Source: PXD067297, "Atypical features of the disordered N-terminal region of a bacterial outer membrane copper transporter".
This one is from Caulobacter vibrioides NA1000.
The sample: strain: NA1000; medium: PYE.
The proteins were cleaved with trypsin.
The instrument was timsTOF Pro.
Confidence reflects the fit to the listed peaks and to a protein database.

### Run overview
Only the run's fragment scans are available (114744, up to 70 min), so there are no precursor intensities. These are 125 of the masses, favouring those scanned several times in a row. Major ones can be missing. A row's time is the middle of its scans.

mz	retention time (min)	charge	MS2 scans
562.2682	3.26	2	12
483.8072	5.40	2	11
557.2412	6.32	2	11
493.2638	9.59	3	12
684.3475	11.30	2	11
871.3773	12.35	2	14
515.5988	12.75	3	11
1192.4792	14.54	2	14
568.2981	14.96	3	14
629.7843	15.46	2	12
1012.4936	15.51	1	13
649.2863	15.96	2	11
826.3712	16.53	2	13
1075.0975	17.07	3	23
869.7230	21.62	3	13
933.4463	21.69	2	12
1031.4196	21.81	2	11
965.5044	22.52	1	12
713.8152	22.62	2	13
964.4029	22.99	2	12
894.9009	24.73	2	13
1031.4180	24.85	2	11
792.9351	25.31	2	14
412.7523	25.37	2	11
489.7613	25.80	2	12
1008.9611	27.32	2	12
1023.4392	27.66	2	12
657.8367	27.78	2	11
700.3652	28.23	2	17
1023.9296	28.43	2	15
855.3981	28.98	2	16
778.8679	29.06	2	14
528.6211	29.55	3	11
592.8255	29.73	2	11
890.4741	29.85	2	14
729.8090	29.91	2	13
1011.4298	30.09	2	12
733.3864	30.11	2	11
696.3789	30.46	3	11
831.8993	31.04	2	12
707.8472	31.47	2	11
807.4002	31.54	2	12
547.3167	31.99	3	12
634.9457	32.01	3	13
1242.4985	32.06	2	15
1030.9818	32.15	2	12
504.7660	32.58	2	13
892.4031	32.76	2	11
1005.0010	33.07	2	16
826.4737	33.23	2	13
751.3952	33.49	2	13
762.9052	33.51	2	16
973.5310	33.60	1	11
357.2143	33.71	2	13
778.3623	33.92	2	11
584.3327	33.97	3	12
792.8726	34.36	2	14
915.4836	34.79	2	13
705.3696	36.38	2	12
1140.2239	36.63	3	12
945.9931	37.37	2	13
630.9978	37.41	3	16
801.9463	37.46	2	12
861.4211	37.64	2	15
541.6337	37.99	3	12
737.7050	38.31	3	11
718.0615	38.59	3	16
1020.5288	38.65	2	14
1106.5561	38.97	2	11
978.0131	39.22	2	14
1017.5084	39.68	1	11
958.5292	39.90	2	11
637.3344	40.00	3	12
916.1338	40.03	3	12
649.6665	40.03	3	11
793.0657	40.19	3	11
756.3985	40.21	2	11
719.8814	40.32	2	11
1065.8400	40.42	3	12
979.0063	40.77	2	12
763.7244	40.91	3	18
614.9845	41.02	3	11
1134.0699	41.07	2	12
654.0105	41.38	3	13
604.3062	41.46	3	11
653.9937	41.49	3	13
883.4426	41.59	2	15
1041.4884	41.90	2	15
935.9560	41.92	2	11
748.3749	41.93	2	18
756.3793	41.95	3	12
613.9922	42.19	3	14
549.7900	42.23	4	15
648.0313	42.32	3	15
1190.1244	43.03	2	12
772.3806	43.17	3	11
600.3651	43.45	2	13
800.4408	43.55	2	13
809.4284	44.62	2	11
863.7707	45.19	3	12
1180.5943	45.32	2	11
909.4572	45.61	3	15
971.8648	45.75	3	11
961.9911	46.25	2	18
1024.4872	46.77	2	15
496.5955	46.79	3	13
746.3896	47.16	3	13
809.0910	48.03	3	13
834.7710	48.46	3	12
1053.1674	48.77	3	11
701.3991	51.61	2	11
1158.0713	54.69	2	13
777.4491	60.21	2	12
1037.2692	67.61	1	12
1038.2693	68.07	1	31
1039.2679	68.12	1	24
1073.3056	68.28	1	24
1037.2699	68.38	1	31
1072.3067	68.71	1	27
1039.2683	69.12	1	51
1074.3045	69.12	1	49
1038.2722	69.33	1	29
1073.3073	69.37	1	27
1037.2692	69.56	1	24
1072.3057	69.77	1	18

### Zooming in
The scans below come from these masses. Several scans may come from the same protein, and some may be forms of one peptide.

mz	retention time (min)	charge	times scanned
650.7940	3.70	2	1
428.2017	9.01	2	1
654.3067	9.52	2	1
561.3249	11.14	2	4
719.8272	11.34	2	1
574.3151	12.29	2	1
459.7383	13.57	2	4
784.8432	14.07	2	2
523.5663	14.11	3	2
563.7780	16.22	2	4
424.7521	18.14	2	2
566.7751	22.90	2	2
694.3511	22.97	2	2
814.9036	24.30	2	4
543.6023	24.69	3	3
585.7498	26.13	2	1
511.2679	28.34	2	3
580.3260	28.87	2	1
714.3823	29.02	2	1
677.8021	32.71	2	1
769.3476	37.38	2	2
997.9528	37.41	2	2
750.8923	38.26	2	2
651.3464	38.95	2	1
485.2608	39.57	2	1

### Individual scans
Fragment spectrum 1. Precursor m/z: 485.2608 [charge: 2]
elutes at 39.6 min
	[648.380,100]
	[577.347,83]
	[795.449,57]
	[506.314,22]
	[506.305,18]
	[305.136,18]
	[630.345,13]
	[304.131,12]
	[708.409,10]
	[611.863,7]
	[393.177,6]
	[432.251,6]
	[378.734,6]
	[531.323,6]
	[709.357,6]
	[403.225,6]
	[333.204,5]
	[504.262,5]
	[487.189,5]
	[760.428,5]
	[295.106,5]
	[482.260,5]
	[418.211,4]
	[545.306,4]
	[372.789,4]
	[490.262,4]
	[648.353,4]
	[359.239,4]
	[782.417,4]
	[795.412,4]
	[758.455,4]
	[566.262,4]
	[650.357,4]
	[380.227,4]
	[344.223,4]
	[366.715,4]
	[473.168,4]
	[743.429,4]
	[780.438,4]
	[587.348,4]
Candidates:
1) SSFAAFLAR | high
From: Glycosyltransferase family 1 protein (CCNA_03922, A0A0H3J1H3)
Labelled peaks: y6 = 648.380, y5 = 577.347, y7 = 795.449, y4 = 506.305, b3-H2O = 304.131, b4 = 393.177, y3 = 359.239, b8 = 795.412

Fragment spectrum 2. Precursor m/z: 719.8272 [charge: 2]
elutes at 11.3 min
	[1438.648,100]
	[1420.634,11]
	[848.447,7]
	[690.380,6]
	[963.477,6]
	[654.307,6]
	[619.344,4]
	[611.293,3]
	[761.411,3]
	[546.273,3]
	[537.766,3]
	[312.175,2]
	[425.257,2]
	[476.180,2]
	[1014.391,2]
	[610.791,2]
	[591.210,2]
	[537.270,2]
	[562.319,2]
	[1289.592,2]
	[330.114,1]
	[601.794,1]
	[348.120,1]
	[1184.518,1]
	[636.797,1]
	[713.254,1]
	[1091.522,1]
Candidates:
1) MSEQDSAAGHLHR | high
From: Membrane spanning protein (CCNA_00228, A0A0H3C4R7)
Labelled peaks: p = 1438.648, y8 = 848.447, y6 = 690.380, y9 = 963.477, y12^2+ = 654.307, y5 = 619.344, y11^2+ isotope = 611.293, y7 = 761.411, y10^2+ = 546.273, y10-NH3^2+ = 537.766, y2 = 312.175, y3 = 425.257, b4 = 476.180, b10 = 1014.391, y11^2+ = 610.791, b5 = 591.210, y10-H2O^2+ = 537.270, y4 = 562.319, y12-H2O = 1289.592, b3-H2O = 330.114, y11-H2O^2+ = 601.794, b3 = 348.120, y10 = 1091.522

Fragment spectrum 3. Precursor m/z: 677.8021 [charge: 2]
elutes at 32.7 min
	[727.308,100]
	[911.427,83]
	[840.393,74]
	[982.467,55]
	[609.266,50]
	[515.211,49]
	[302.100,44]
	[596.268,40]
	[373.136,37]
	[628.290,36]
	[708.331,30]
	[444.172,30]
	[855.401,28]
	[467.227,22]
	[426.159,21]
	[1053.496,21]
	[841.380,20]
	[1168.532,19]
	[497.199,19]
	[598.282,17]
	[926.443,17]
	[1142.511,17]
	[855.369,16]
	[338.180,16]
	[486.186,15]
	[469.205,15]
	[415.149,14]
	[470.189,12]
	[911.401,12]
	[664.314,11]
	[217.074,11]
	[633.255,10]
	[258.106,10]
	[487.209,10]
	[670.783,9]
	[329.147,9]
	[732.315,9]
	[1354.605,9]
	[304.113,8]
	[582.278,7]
Candidates:
1) GEDAAAIMEEYR | high
From: Glycosyltransferase family 1 protein (CCNA_03922, A0A0H3J1H3)
Labelled peaks: y5 = 727.308, y7 = 911.427, y6 = 840.393, y8 = 982.467, b6 = 515.211, b3 = 302.100, y4 = 596.268, b4 = 373.136, b7 = 628.290, b5 = 444.172, y3 = 467.227, b5-H2O = 426.159, y9 = 1053.496, y10 = 1168.532, b6-H2O = 497.199, y2 = 338.180, DAA internal = 258.106, DAAA internal = 329.147, p = 1354.605

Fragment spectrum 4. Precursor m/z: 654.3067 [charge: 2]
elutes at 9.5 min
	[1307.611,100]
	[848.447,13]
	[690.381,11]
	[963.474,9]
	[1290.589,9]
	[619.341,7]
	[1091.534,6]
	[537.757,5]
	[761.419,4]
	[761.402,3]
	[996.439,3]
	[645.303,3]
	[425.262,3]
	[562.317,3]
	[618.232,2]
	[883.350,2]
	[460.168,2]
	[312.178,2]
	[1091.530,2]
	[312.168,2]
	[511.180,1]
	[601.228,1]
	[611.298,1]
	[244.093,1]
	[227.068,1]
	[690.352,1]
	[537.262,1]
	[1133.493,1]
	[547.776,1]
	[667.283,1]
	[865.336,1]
Compared with scan 2, the neutral mass is about 131.04 Da lighter. Recurring here: that scan's y3, y4, y5, y6, y7, y8, y9 and y10. Moved by the same mass: scan 2's b5 to 460.168 (b4 here), b10 to 883.350 (b9 here).
Candidates:
1) SEQDSAAGHLHR | high
From: Membrane spanning protein (CCNA_00228, A0A0H3C4R7)
Labelled peaks: p = 1307.611, y8 = 848.447, y6 = 690.381, y9 = 963.474, y5 = 619.341, y10 = 1091.534, y10-NH3^2+ = 537.757, y7 = 761.419, b10 = 996.439, p-H2O^2+ = 645.303, y3 = 425.262, y4 = 562.317, b6 = 618.232, b9 = 883.350, b4 = 460.168, y2 = 312.178, y10-H2O^2+ = 537.262, b11 = 1133.493, b9-H2O = 865.336

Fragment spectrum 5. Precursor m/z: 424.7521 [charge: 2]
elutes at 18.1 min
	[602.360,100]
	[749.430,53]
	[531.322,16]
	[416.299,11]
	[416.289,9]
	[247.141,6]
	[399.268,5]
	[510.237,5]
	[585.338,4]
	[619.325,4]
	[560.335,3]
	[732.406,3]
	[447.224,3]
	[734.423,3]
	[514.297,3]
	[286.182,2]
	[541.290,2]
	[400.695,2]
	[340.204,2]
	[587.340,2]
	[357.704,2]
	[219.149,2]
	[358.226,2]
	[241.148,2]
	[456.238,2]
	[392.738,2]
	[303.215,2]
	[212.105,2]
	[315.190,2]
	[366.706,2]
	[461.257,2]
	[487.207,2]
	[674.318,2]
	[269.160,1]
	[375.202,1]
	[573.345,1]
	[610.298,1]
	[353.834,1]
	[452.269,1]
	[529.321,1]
Candidates:
1) VFADLKR | high
From: 5-aminolevulinate synthase (CCNA_01417, A0A0H3C6H4)
Labelled peaks: y5 = 602.360, y6 = 749.430, y4 = 531.322, y3 = 416.299, b2 = 247.141, y3-NH3 = 399.268, y5-NH3 = 585.338, y6-NH3 = 732.406, FADL internal = 447.224, y4-NH3 = 514.297, y2-NH3 = 286.182, a2 = 219.149, y2 = 303.215, y6-NH3^2+ = 366.706

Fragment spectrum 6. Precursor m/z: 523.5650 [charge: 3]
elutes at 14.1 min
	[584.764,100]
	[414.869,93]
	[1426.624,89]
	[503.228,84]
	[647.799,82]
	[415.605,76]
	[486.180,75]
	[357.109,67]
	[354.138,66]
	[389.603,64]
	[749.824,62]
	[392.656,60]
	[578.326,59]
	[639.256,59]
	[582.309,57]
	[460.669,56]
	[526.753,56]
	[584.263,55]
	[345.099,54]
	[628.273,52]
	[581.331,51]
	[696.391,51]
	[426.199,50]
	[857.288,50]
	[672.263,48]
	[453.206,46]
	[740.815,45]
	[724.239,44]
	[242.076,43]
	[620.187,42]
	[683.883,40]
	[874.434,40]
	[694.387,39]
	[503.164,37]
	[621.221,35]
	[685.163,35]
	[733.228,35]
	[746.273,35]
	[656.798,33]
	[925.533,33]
Candidates:
1) AADGSDGGDEIYDRK | fairly high
From: Glycosyltransferase family 1 protein (CCNA_03922, A0A0H3J1H3)
Labelled peaks: y13 = 1426.624, y9^2+ = 526.753, y10^2+ = 584.263, b10-H2O = 857.288, y14-NH3^2+ = 740.815, y5 = 694.387, b9 = 746.273

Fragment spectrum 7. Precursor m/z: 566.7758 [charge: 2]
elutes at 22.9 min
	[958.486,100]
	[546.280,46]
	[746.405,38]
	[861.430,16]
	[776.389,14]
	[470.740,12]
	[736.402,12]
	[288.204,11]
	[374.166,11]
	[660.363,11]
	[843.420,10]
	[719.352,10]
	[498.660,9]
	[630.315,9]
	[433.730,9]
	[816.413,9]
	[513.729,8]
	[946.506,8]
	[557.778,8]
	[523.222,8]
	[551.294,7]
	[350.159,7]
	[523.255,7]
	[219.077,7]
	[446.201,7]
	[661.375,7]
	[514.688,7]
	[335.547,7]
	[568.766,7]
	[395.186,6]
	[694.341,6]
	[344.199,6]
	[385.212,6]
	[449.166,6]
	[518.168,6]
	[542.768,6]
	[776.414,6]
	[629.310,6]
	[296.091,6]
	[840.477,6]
Candidates:
1) SSPDSIEEIR | high
From: Glycosyltransferase family 1 protein (CCNA_03922, A0A0H3J1H3)
Labelled peaks: y8 = 958.486, y4 = 546.280, y6 = 746.405, y7 = 861.430, y8-H2O^2+ = 470.740, y2 = 288.204, y7-H2O = 843.420, p-H2O^2+ = 557.778, y9^2+ = 523.255

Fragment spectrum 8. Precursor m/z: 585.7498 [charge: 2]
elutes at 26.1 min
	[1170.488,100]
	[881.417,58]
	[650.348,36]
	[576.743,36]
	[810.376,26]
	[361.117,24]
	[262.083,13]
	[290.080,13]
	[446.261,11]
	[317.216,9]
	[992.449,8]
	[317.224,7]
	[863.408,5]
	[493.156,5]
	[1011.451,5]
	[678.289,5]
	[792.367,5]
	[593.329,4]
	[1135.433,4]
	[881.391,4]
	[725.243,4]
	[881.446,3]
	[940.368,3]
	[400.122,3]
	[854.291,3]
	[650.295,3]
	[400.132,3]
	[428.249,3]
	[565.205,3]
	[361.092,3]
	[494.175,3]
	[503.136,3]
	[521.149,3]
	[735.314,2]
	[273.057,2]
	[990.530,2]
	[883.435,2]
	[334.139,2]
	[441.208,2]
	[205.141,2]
Candidates:
1) C[+57.0215]EAC[+57.0215]GFELGK | high
From: Zinc-finger protein (CCNA_03512, A0A0H3CDH3)
Labelled peaks: p = 1170.488, y8 = 881.417, y6 = 650.348, p-H2O^2+ = 576.743, y7 = 810.376, b3 = 361.117, a2 = 262.083, b2 = 290.080, y4 = 446.261, y3 = 317.216, y9-H2O = 992.449, y8-H2O = 863.408, a4 = 493.156, y7-H2O = 792.367, y5 = 593.329, b6 = 725.243, b7 = 854.291, y4-H2O = 428.249, b4-H2O = 503.136, b4 = 521.149, GFE internal = 334.139, y8^2+ = 441.208

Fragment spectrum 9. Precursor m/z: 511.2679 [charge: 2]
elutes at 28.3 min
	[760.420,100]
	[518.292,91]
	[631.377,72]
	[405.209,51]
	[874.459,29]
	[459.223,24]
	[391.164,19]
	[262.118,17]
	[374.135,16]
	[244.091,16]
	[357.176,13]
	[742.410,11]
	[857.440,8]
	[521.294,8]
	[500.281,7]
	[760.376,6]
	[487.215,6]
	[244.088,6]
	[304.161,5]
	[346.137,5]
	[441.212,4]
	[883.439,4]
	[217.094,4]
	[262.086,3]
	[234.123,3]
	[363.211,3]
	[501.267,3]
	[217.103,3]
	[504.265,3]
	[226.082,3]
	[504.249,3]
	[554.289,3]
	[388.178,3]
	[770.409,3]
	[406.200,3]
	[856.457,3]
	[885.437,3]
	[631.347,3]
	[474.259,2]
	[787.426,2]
Candidates:
1) FNELLTER | high
From: 3-demethoxyubiquinol 3-hydroxylase (coq7, A0A0H3C8N7)
Labelled peaks: y6 = 760.420, y4 = 518.292, y5 = 631.377, y3 = 405.209, y7 = 874.459, b3 = 391.164, b2 = 262.118, b3-NH3 = 374.135, NE internal = 244.091, NEL internal = 357.176, y6-H2O = 742.410, y7-NH3 = 857.440, y4-H2O = 500.281, b4-NH3 = 487.215, y2 = 304.161, a2 = 234.123, y4-NH3 = 501.267, NE-H2O internal = 226.082, b4 = 504.249, y3-NH3 = 388.178, y7-H2O = 856.457

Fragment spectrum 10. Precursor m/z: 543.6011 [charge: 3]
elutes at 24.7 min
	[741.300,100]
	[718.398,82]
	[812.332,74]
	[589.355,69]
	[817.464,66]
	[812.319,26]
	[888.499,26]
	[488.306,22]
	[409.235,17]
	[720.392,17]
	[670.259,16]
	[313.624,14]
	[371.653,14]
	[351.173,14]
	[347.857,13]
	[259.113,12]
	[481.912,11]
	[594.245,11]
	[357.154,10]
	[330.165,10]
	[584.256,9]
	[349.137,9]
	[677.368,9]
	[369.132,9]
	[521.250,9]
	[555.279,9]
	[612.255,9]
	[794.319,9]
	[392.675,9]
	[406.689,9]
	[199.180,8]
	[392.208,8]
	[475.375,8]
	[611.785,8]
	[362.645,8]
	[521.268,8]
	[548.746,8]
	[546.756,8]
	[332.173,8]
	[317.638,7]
Candidates:
1) AAHAC[+57.0215]TEAVETVIEK | high
From: 3-demethoxyubiquinol 3-hydroxylase (coq7, A0A0H3C8N7)
Labelled peaks: b7 = 741.300, y6 = 718.398, b8 = 812.332, y5 = 589.355, y7 = 817.464, y8 = 888.499, y4 = 488.306, y7^2+ = 409.235, b4 = 351.173, b6-H2O = 594.245, VET internal = 330.165, a6 = 584.256, HAC[+57.0215] internal = 369.132, b6 = 612.255, b8-H2O = 794.319, b12-H2O^2+ = 611.785

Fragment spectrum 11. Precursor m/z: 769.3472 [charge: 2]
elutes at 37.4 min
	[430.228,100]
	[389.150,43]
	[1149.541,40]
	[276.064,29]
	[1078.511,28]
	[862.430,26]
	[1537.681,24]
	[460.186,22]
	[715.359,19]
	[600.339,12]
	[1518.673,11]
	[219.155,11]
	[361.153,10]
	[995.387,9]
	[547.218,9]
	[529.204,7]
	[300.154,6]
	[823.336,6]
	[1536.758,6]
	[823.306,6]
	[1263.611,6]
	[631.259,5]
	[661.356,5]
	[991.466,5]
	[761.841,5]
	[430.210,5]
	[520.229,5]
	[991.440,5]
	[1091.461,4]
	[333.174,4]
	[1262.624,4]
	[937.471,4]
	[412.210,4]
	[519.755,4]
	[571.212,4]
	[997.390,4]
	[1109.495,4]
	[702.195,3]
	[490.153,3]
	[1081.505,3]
Candidates:
1) C[+57.0215]DIASEFDGIPDAK | high
From: Glycosyltransferase family 1 protein (CCNA_03922, A0A0H3J1H3)
Labelled peaks: y4 = 430.228, b3 = 389.150, y11 = 1149.541, b2 = 276.064, y10 = 1078.511, y8 = 862.430, p = 1537.681, b4 = 460.186, y7 = 715.359, y6 = 600.339, a3 = 361.153, b9 = 995.387, b5 = 547.218, b5-H2O = 529.204, DIA internal = 300.154, b7 = 823.336, y9 = 991.466, y3 = 333.174, y12 = 1262.624

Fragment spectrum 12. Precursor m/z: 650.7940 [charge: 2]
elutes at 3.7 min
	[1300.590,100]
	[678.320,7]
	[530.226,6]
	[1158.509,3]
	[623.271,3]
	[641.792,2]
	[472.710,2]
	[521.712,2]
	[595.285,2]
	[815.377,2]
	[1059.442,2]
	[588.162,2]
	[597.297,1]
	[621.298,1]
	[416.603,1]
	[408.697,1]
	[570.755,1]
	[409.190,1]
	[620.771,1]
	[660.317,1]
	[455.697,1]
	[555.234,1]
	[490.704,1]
Candidates:
1) AAVDEHGSGSGGTR | fairly high
From: 5-aminolevulinate synthase (CCNA_01417, A0A0H3C6H4)
Labelled peaks: p = 1300.590, y8 = 678.320, y11^2+ = 530.226, y12 = 1158.509, b6 = 623.271, p-H2O^2+ = 641.792, y10^2+ = 472.710, y11-NH3^2+ = 521.712, a6 = 595.285, y9 = 815.377, y11 = 1059.442, y7 = 621.298, y12-H2O^2+ = 570.755, y8-H2O = 660.317

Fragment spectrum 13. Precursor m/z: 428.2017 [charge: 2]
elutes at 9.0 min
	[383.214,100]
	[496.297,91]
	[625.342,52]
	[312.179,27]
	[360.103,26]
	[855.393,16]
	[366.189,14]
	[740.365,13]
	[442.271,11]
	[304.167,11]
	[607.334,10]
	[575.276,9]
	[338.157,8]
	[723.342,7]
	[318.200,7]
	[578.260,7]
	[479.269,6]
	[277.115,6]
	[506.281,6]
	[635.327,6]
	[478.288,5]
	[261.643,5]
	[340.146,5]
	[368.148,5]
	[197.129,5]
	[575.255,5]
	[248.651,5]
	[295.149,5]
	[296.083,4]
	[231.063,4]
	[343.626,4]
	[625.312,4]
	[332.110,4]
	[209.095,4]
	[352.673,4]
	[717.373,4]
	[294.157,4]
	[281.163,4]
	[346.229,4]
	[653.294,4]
Candidates:
1) DDELAHR | high
From: 3-demethoxyubiquinol 3-hydroxylase (coq7, A0A0H3C8N7)
Labelled peaks: y3 = 383.214, y4 = 496.297, y5 = 625.342, y2 = 312.179, b3 = 360.103, p = 855.393, y3-NH3 = 366.189, y6 = 740.365, y5-H2O^2+ = 304.167, y5-H2O = 607.334, y6-NH3 = 723.342, y4-NH3 = 479.269, y4-H2O = 478.288, y4^2+ = 248.651, y2-NH3 = 295.149, b2 = 231.063, a3 = 332.110

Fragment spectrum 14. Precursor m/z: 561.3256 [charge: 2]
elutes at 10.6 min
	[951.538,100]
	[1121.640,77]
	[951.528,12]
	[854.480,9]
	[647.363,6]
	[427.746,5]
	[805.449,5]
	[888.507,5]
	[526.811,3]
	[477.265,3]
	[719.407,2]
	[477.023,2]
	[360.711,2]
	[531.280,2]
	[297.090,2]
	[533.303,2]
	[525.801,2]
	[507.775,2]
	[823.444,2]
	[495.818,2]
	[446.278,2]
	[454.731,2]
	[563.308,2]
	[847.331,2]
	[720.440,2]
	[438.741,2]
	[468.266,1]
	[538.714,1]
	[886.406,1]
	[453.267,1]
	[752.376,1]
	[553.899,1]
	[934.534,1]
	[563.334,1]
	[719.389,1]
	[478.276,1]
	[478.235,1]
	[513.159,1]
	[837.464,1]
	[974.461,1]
Candidates:
1) AVPPRPGAAASK | fairly high
From: 3-demethoxyubiquinol 3-hydroxylase (coq7, A0A0H3C8N7)
Labelled peaks: y10 = 951.538, p = 1121.640, y9 = 854.480, y9^2+ = 427.746, b10 = 888.507, y11^2+ = 525.801, y9-NH3 = 837.464

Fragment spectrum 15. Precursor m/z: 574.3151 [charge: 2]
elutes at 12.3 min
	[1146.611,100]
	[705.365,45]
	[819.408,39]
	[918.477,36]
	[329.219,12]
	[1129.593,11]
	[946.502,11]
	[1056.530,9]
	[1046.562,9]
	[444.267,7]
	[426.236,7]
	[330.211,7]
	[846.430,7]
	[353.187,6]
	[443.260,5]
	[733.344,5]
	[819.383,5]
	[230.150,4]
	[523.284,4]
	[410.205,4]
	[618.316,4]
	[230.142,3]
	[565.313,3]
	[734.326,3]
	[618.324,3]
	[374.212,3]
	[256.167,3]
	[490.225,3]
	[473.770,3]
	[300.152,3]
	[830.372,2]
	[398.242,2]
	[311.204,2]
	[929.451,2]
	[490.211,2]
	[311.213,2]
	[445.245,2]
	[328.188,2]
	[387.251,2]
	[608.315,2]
Candidates:
1) TKVNPYAAGAR | high
From: Zinc-finger protein (CCNA_03512, A0A0H3CDH3)
Labelled peaks: y7 = 705.365, y8 = 819.408, y9 = 918.477, b3 = 329.219, y10 = 1046.562, b4-NH3 = 426.236, y7^2+ = 353.187, b4 = 443.260, b2 = 230.150, b5-NH3 = 523.284, y8^2+ = 410.205, p-H2O^2+ = 565.313, y4 = 374.212, b3-H2O = 311.204, y5 = 445.245, y6 = 608.315
Probably co-isolated: AEVIDKAEDR (2+), giving y4 = 490.225, y5 = 618.316, y6 = 733.344, y7 = 846.430

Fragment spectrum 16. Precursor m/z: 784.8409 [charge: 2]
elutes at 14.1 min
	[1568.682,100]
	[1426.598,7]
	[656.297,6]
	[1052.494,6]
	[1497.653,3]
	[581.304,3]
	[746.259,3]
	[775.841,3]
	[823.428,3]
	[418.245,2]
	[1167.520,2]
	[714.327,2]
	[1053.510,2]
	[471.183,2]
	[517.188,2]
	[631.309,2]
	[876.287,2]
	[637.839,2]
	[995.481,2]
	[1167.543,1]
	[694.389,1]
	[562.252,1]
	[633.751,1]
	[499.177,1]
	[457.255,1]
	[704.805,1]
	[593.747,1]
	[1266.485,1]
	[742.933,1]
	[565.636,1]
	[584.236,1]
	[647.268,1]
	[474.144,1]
Same neutral mass as scan 6, at another charge and at about the same time. Recurring here: that scan's b9, y5 and y13.
Candidates:
1) AADGSDGGDEIYDRK | high
From: Glycosyltransferase family 1 protein (CCNA_03922, A0A0H3J1H3)
Labelled peaks: p = 1568.682, y13 = 1426.598, y12^2+ = 656.297, y9 = 1052.494, y14 = 1497.653, y4 = 581.304, b9 = 746.259, p-H2O^2+ = 775.841, y6 = 823.428, y3 = 418.245, y10 = 1167.520, b6 = 517.188, y8 = 995.481, y5 = 694.389, b6-H2O = 499.177, y13-H2O^2+ = 704.805, b13 = 1266.485

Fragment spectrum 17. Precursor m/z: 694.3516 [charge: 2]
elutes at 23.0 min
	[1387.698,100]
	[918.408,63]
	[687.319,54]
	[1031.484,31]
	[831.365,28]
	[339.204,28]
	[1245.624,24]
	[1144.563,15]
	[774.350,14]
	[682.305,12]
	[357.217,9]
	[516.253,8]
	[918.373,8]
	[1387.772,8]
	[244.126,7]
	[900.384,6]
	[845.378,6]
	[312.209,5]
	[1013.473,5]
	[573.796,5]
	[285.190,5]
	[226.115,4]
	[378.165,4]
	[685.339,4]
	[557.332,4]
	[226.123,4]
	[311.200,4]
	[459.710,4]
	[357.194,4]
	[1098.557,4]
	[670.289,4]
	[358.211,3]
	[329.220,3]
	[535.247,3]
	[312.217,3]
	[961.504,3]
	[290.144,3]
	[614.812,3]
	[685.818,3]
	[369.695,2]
Candidates:
1) AATILSGSPYHRD | high
From: Ribosomal RNA large subunit methyltransferase H (rlmH, Q9A2X3)
Labelled peaks: p = 1387.698, y8 = 918.408, y5 = 687.319, y9 = 1031.484, y7 = 831.365, b4-H2O = 339.204, y11 = 1245.624, y10 = 1144.563, y6 = 774.350, b4 = 357.217, y9^2+ = 516.253, b3 = 244.126, y8-H2O = 900.384, y9-H2O = 1013.473, b3-H2O = 226.115, p-H2O^2+ = 685.339, b6 = 557.332, y8^2+ = 459.710, b11 = 1098.557, y5-NH3 = 670.289, a4 = 329.220, b10 = 961.504, y2 = 290.144, y11-NH3^2+ = 614.812

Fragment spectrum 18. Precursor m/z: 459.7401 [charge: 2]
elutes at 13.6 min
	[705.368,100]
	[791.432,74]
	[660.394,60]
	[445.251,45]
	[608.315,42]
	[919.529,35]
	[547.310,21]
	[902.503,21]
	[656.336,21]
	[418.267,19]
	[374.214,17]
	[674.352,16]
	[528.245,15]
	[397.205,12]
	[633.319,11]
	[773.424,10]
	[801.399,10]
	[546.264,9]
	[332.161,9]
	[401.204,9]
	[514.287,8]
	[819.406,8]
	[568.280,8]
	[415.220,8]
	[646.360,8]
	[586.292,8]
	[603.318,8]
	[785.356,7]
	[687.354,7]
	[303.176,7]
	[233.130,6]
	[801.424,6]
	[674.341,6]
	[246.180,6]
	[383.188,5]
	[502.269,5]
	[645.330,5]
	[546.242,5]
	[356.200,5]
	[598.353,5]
Against scan 15, this peptide measures about 229.15 Da lighter. The peaks in common include that scan's y4, y5, y6, y7 and y8.
Candidates:
1) VNPYAAGAR | high
From: Zinc-finger protein (CCNA_03512, A0A0H3CDH3)
Labelled peaks: y7 = 705.368, y5 = 445.251, y6 = 608.315, y4 = 374.214, b5-NH3 = 528.245, PYA internal = 332.161, y8 = 819.406, y3 = 303.176
Probably co-isolated: KMIETAVK (2+), giving y2 = 246.180, y4 = 418.267, b4 = 502.269, y5 = 547.310, b5 = 603.318, y6 = 660.394, b6 = 674.352, b7 = 773.424, y7 = 791.432

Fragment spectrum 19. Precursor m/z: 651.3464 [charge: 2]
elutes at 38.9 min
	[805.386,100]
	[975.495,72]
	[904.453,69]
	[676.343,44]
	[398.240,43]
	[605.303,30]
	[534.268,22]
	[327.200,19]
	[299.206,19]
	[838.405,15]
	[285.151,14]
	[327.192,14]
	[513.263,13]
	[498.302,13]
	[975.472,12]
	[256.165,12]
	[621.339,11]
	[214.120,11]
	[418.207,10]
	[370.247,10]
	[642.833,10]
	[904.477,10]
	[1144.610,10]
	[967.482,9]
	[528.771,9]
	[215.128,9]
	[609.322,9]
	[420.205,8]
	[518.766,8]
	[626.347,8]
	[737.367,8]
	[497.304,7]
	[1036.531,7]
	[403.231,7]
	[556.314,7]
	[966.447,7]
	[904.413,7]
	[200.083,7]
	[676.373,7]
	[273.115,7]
Candidates:
1) AAALAVEAAMIDR | high
From: ATP12 family chaperone protein (CCNA_02056, A0A0H3C829)
Labelled peaks: y7 = 805.386, y9 = 975.495, y8 = 904.453, y6 = 676.343, b5 = 398.240, y5 = 605.303, y4 = 534.268, b4 = 327.200, a4 = 299.206, AAL internal = 256.165, b3 = 214.120, a5 = 370.247, p-NH3^2+ = 642.833, b7 = 626.347, b6 = 497.304, y3 = 403.231, y2-NH3 = 273.115

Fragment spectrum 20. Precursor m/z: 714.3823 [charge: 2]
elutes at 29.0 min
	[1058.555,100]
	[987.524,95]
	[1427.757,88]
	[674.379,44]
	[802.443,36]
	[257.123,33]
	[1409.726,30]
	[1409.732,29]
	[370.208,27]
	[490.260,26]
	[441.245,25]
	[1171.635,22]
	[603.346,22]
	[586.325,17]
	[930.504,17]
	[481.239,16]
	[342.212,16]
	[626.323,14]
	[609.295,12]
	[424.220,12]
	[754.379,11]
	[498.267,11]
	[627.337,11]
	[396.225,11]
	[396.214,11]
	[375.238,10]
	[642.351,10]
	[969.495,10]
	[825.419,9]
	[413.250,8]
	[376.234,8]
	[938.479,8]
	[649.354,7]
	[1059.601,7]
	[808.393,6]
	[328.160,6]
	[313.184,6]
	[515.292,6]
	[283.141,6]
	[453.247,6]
Candidates:
1) AGQLAGQQALDLSR | high
From: ATP12 family chaperone protein (CCNA_02056, A0A0H3C829)
Labelled peaks: y10 = 1058.555, y9 = 987.524, p = 1427.757, y6 = 674.379, y7 = 802.443, b3 = 257.123, b4 = 370.208, y4 = 490.260, b5 = 441.245, y11 = 1171.635, y5 = 603.346, y11^2+ = 586.325, y8 = 930.504, b6-NH3 = 481.239, a4 = 342.212, b7 = 626.323, b7-NH3 = 609.295, b5-NH3 = 424.220, b8 = 754.379, b6 = 498.267, y3 = 375.238, y9-H2O = 969.495, b9 = 825.419, a5 = 413.250, b9-NH3 = 808.393, QQA internal = 328.160

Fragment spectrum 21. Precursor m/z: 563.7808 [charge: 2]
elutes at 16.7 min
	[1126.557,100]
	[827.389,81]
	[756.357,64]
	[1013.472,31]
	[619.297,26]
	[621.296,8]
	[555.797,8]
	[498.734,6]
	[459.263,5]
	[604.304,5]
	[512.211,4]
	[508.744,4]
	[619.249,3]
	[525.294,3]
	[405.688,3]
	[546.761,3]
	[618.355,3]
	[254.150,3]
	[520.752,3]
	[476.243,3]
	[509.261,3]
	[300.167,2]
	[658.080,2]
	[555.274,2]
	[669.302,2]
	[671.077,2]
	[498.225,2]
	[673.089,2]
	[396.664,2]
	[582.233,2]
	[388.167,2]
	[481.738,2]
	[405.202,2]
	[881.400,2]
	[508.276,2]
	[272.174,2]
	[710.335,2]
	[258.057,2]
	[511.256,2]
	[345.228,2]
Candidates:
1) LWAHC[+57.0215]NVAR | high
From: 5-aminolevulinate synthase (CCNA_01417, A0A0H3C6H4)
Labelled peaks: p = 1126.557, y7 = 827.389, y6 = 756.357, y8 = 1013.472, y5 = 619.297, y8-NH3^2+ = 498.734, y4 = 459.263, y7-NH3^2+ = 405.688, b2 = 300.167, p-NH3^2+ = 555.274, b7 = 881.400, b4 = 508.276, a2 = 272.174, y3 = 345.228

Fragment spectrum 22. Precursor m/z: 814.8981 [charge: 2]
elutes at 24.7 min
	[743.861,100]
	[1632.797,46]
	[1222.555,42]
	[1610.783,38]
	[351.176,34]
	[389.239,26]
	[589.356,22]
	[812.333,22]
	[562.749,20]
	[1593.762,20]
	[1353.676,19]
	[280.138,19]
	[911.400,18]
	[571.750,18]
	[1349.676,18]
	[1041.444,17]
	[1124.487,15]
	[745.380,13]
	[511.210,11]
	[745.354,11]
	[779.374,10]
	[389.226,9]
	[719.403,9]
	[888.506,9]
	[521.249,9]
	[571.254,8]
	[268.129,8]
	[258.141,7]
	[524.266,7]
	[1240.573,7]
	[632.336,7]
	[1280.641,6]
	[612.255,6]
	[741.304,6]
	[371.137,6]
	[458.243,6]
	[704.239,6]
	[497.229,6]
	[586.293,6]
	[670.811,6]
Same neutral mass as scan 10, in a different charge state and at about the same time. The peaks in common include that scan's b4, b6, b7, b8, y5 and y8.
Candidates:
1) AAHAC[+57.0215]TEAVETVIEK | high
From: 3-demethoxyubiquinol 3-hydroxylase (coq7, A0A0H3C8N7)
Labelled peaks: y13^2+ = 743.861, b12-H2O = 1222.555, b4 = 351.176, y3 = 389.239, y5 = 589.356, b8 = 812.333, b3 = 280.138, b9 = 911.400, y12 = 1349.676, b5 = 511.210, y14^2+ = 779.374, y8 = 888.506, b11^2+ = 571.254, y2-H2O = 258.141, b12 = 1240.573, b6 = 612.255, b7 = 741.304

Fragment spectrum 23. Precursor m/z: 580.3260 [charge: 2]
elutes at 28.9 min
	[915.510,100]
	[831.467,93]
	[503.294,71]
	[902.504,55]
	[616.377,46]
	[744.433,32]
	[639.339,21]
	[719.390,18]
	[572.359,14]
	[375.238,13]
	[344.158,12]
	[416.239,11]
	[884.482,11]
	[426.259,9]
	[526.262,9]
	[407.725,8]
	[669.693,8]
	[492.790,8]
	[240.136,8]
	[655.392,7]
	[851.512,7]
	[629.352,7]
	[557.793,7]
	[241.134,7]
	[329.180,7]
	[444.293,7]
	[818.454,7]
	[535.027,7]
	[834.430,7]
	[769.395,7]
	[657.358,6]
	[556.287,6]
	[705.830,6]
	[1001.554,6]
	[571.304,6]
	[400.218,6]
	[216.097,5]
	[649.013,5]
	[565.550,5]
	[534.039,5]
Candidates:
1) ASVASQLGAISR | high
From: Glycosyltransferase family 1 protein (CCNA_03922, A0A0H3J1H3)
Labelled peaks: y8 = 831.467, y5 = 503.294, y9 = 902.504, y6 = 616.377, y7 = 744.433, b7-H2O = 639.339, y3 = 375.238, y8^2+ = 416.239, y9-H2O = 884.482, b6-H2O = 526.262, y8-NH3^2+ = 407.725, b3-H2O = 240.136, b4 = 329.180, b7 = 657.358, ASQL internal = 400.218, SQ internal = 216.097

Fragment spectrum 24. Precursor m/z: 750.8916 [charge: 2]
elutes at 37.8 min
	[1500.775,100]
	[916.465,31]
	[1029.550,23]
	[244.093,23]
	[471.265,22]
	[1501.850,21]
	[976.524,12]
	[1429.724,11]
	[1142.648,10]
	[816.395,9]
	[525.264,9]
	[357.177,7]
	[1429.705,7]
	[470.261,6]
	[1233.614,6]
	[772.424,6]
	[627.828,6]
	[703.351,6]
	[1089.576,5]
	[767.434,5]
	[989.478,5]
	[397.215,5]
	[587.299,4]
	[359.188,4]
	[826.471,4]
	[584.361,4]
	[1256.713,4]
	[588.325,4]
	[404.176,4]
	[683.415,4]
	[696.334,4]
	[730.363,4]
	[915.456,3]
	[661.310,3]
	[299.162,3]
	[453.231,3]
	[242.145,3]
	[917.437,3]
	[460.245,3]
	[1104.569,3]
Candidates:
1) APVEQGFAIQLDGR | fairly high
From: ATP12 family chaperone protein (CCNA_02056, A0A0H3C829)
Labelled peaks: p = 1500.775, y9 = 976.524, y13 = 1429.724, b5 = 525.264, y11 = 1233.614, y7 = 772.424, b4 = 397.215, y4 = 460.245, y10 = 1104.569

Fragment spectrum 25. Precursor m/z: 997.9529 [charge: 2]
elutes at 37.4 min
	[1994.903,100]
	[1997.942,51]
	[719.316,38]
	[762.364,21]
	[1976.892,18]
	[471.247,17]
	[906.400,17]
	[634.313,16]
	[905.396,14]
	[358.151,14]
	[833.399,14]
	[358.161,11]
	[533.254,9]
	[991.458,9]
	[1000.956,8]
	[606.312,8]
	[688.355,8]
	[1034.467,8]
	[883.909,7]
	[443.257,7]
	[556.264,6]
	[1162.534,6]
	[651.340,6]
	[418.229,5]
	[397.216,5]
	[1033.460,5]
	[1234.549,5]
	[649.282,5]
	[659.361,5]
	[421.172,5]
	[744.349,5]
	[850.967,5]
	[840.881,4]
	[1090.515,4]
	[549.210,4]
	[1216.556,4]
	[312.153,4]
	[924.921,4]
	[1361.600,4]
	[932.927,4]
Candidates:
1) LDEIYQAEQWGEDAEAK | high
From: ATP12 family chaperone protein (CCNA_02056, A0A0H3C829)
Labelled peaks: p = 1994.903, y7 = 719.316, b6 = 762.364, b4 = 471.247, y8 isotope = 906.400, b5 = 634.313, y8 = 905.396, b7 = 833.399, b3 = 358.161, y5 = 533.254, a5 = 606.312, y15^2+ = 883.909, y4 = 418.229, y9 = 1033.460, b6-H2O = 744.349, b9 = 1090.515, y12 = 1361.600

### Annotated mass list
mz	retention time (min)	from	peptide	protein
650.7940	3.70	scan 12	AAVDEHGSGSGGTR	5-aminolevulinate synthase (A0A0H3C6H4)
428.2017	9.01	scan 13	DDELAHR	coq7
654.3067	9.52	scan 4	SEQDSAAGHLHR	Membrane spanning protein (A0A0H3C4R7)
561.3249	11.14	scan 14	AVPPRPGAAASK	coq7
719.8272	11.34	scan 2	MSEQDSAAGHLHR	Membrane spanning protein (A0A0H3C4R7)
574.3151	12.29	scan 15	TKVNPYAAGAR	Zinc-finger protein (A0A0H3CDH3)
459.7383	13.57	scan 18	VNPYAAGAR	Zinc-finger protein (A0A0H3CDH3)
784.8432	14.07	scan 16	AADGSDGGDEIYDRK	Glycosyltransferase family 1 protein (A0A0H3J1H3)
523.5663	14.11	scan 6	AADGSDGGDEIYDRK	Glycosyltransferase family 1 protein (A0A0H3J1H3)
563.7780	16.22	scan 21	LWAHC[+57.0215]NVAR	5-aminolevulinate synthase (A0A0H3C6H4)
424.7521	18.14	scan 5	VFADLKR	5-aminolevulinate synthase (A0A0H3C6H4)
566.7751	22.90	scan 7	SSPDSIEEIR	Glycosyltransferase family 1 protein (A0A0H3J1H3)
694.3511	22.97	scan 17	AATILSGSPYHRD	rlmH
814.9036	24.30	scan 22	AAHAC[+57.0215]TEAVETVIEK	coq7
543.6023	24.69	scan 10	AAHAC[+57.0215]TEAVETVIEK	coq7
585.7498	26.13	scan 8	C[+57.0215]EAC[+57.0215]GFELGK	Zinc-finger protein (A0A0H3CDH3)
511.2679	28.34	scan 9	FNELLTER	coq7
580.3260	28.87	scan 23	ASVASQLGAISR	Glycosyltransferase family 1 protein (A0A0H3J1H3)
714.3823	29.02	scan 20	AGQLAGQQALDLSR	ATP12 family chaperone protein (A0A0H3C829)
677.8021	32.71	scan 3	GEDAAAIMEEYR	Glycosyltransferase family 1 protein (A0A0H3J1H3)
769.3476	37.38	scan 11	C[+57.0215]DIASEFDGIPDAK	Glycosyltransferase family 1 protein (A0A0H3J1H3)
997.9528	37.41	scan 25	LDEIYQAEQWGEDAEAK	ATP12 family chaperone protein (A0A0H3C829)
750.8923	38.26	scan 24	APVEQGFAIQLDGR	ATP12 family chaperone protein (A0A0H3C829)
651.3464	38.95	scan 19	AAALAVEAAMIDR	ATP12 family chaperone protein (A0A0H3C829)
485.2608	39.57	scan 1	SSFAAFLAR	Glycosyltransferase family 1 protein (A0A0H3J1H3)

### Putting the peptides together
- Scans 1, 3, 6, 7, 11, 16 and 23: 6 peptides of Glycosyltransferase family 1 protein (CCNA_03922, A0A0H3J1H3). These scans cover residues 9-23, 42-53, 63-72, 118-126, 276-289 and 298-309 of its 353 residues.
- Scans 2 and 4: 2 peptides of Membrane spanning protein (CCNA_00228, A0A0H3C4R7). These scans cover residues 1-13 of its 204 residues.
- Scans 5, 12 and 21: 3 peptides of 5-aminolevulinate synthase (CCNA_01417, A0A0H3C6H4). These scans cover residues 22-28, 71-84 and 394-402 of its 408 residues.
- Scans 8, 15 and 18: 3 peptides of Zinc-finger protein (CCNA_03512, A0A0H3CDH3). These scans cover residues 2-12 and 34-43 of its 120 residues.
- Scans 9, 10, 13, 14 and 22: 4 peptides of 3-demethoxyubiquinol 3-hydroxylase (coq7, A0A0H3C8N7). These scans cover residues 4-15, 70-77, 106-120 and 145-151 of its 186 residues.
- Scans 19, 20, 24 and 25: 4 peptides of ATP12 family chaperone protein (CCNA_02056, A0A0H3C829). These scans cover residues 21-34, 189-219 and 222-234 of its 241 residues.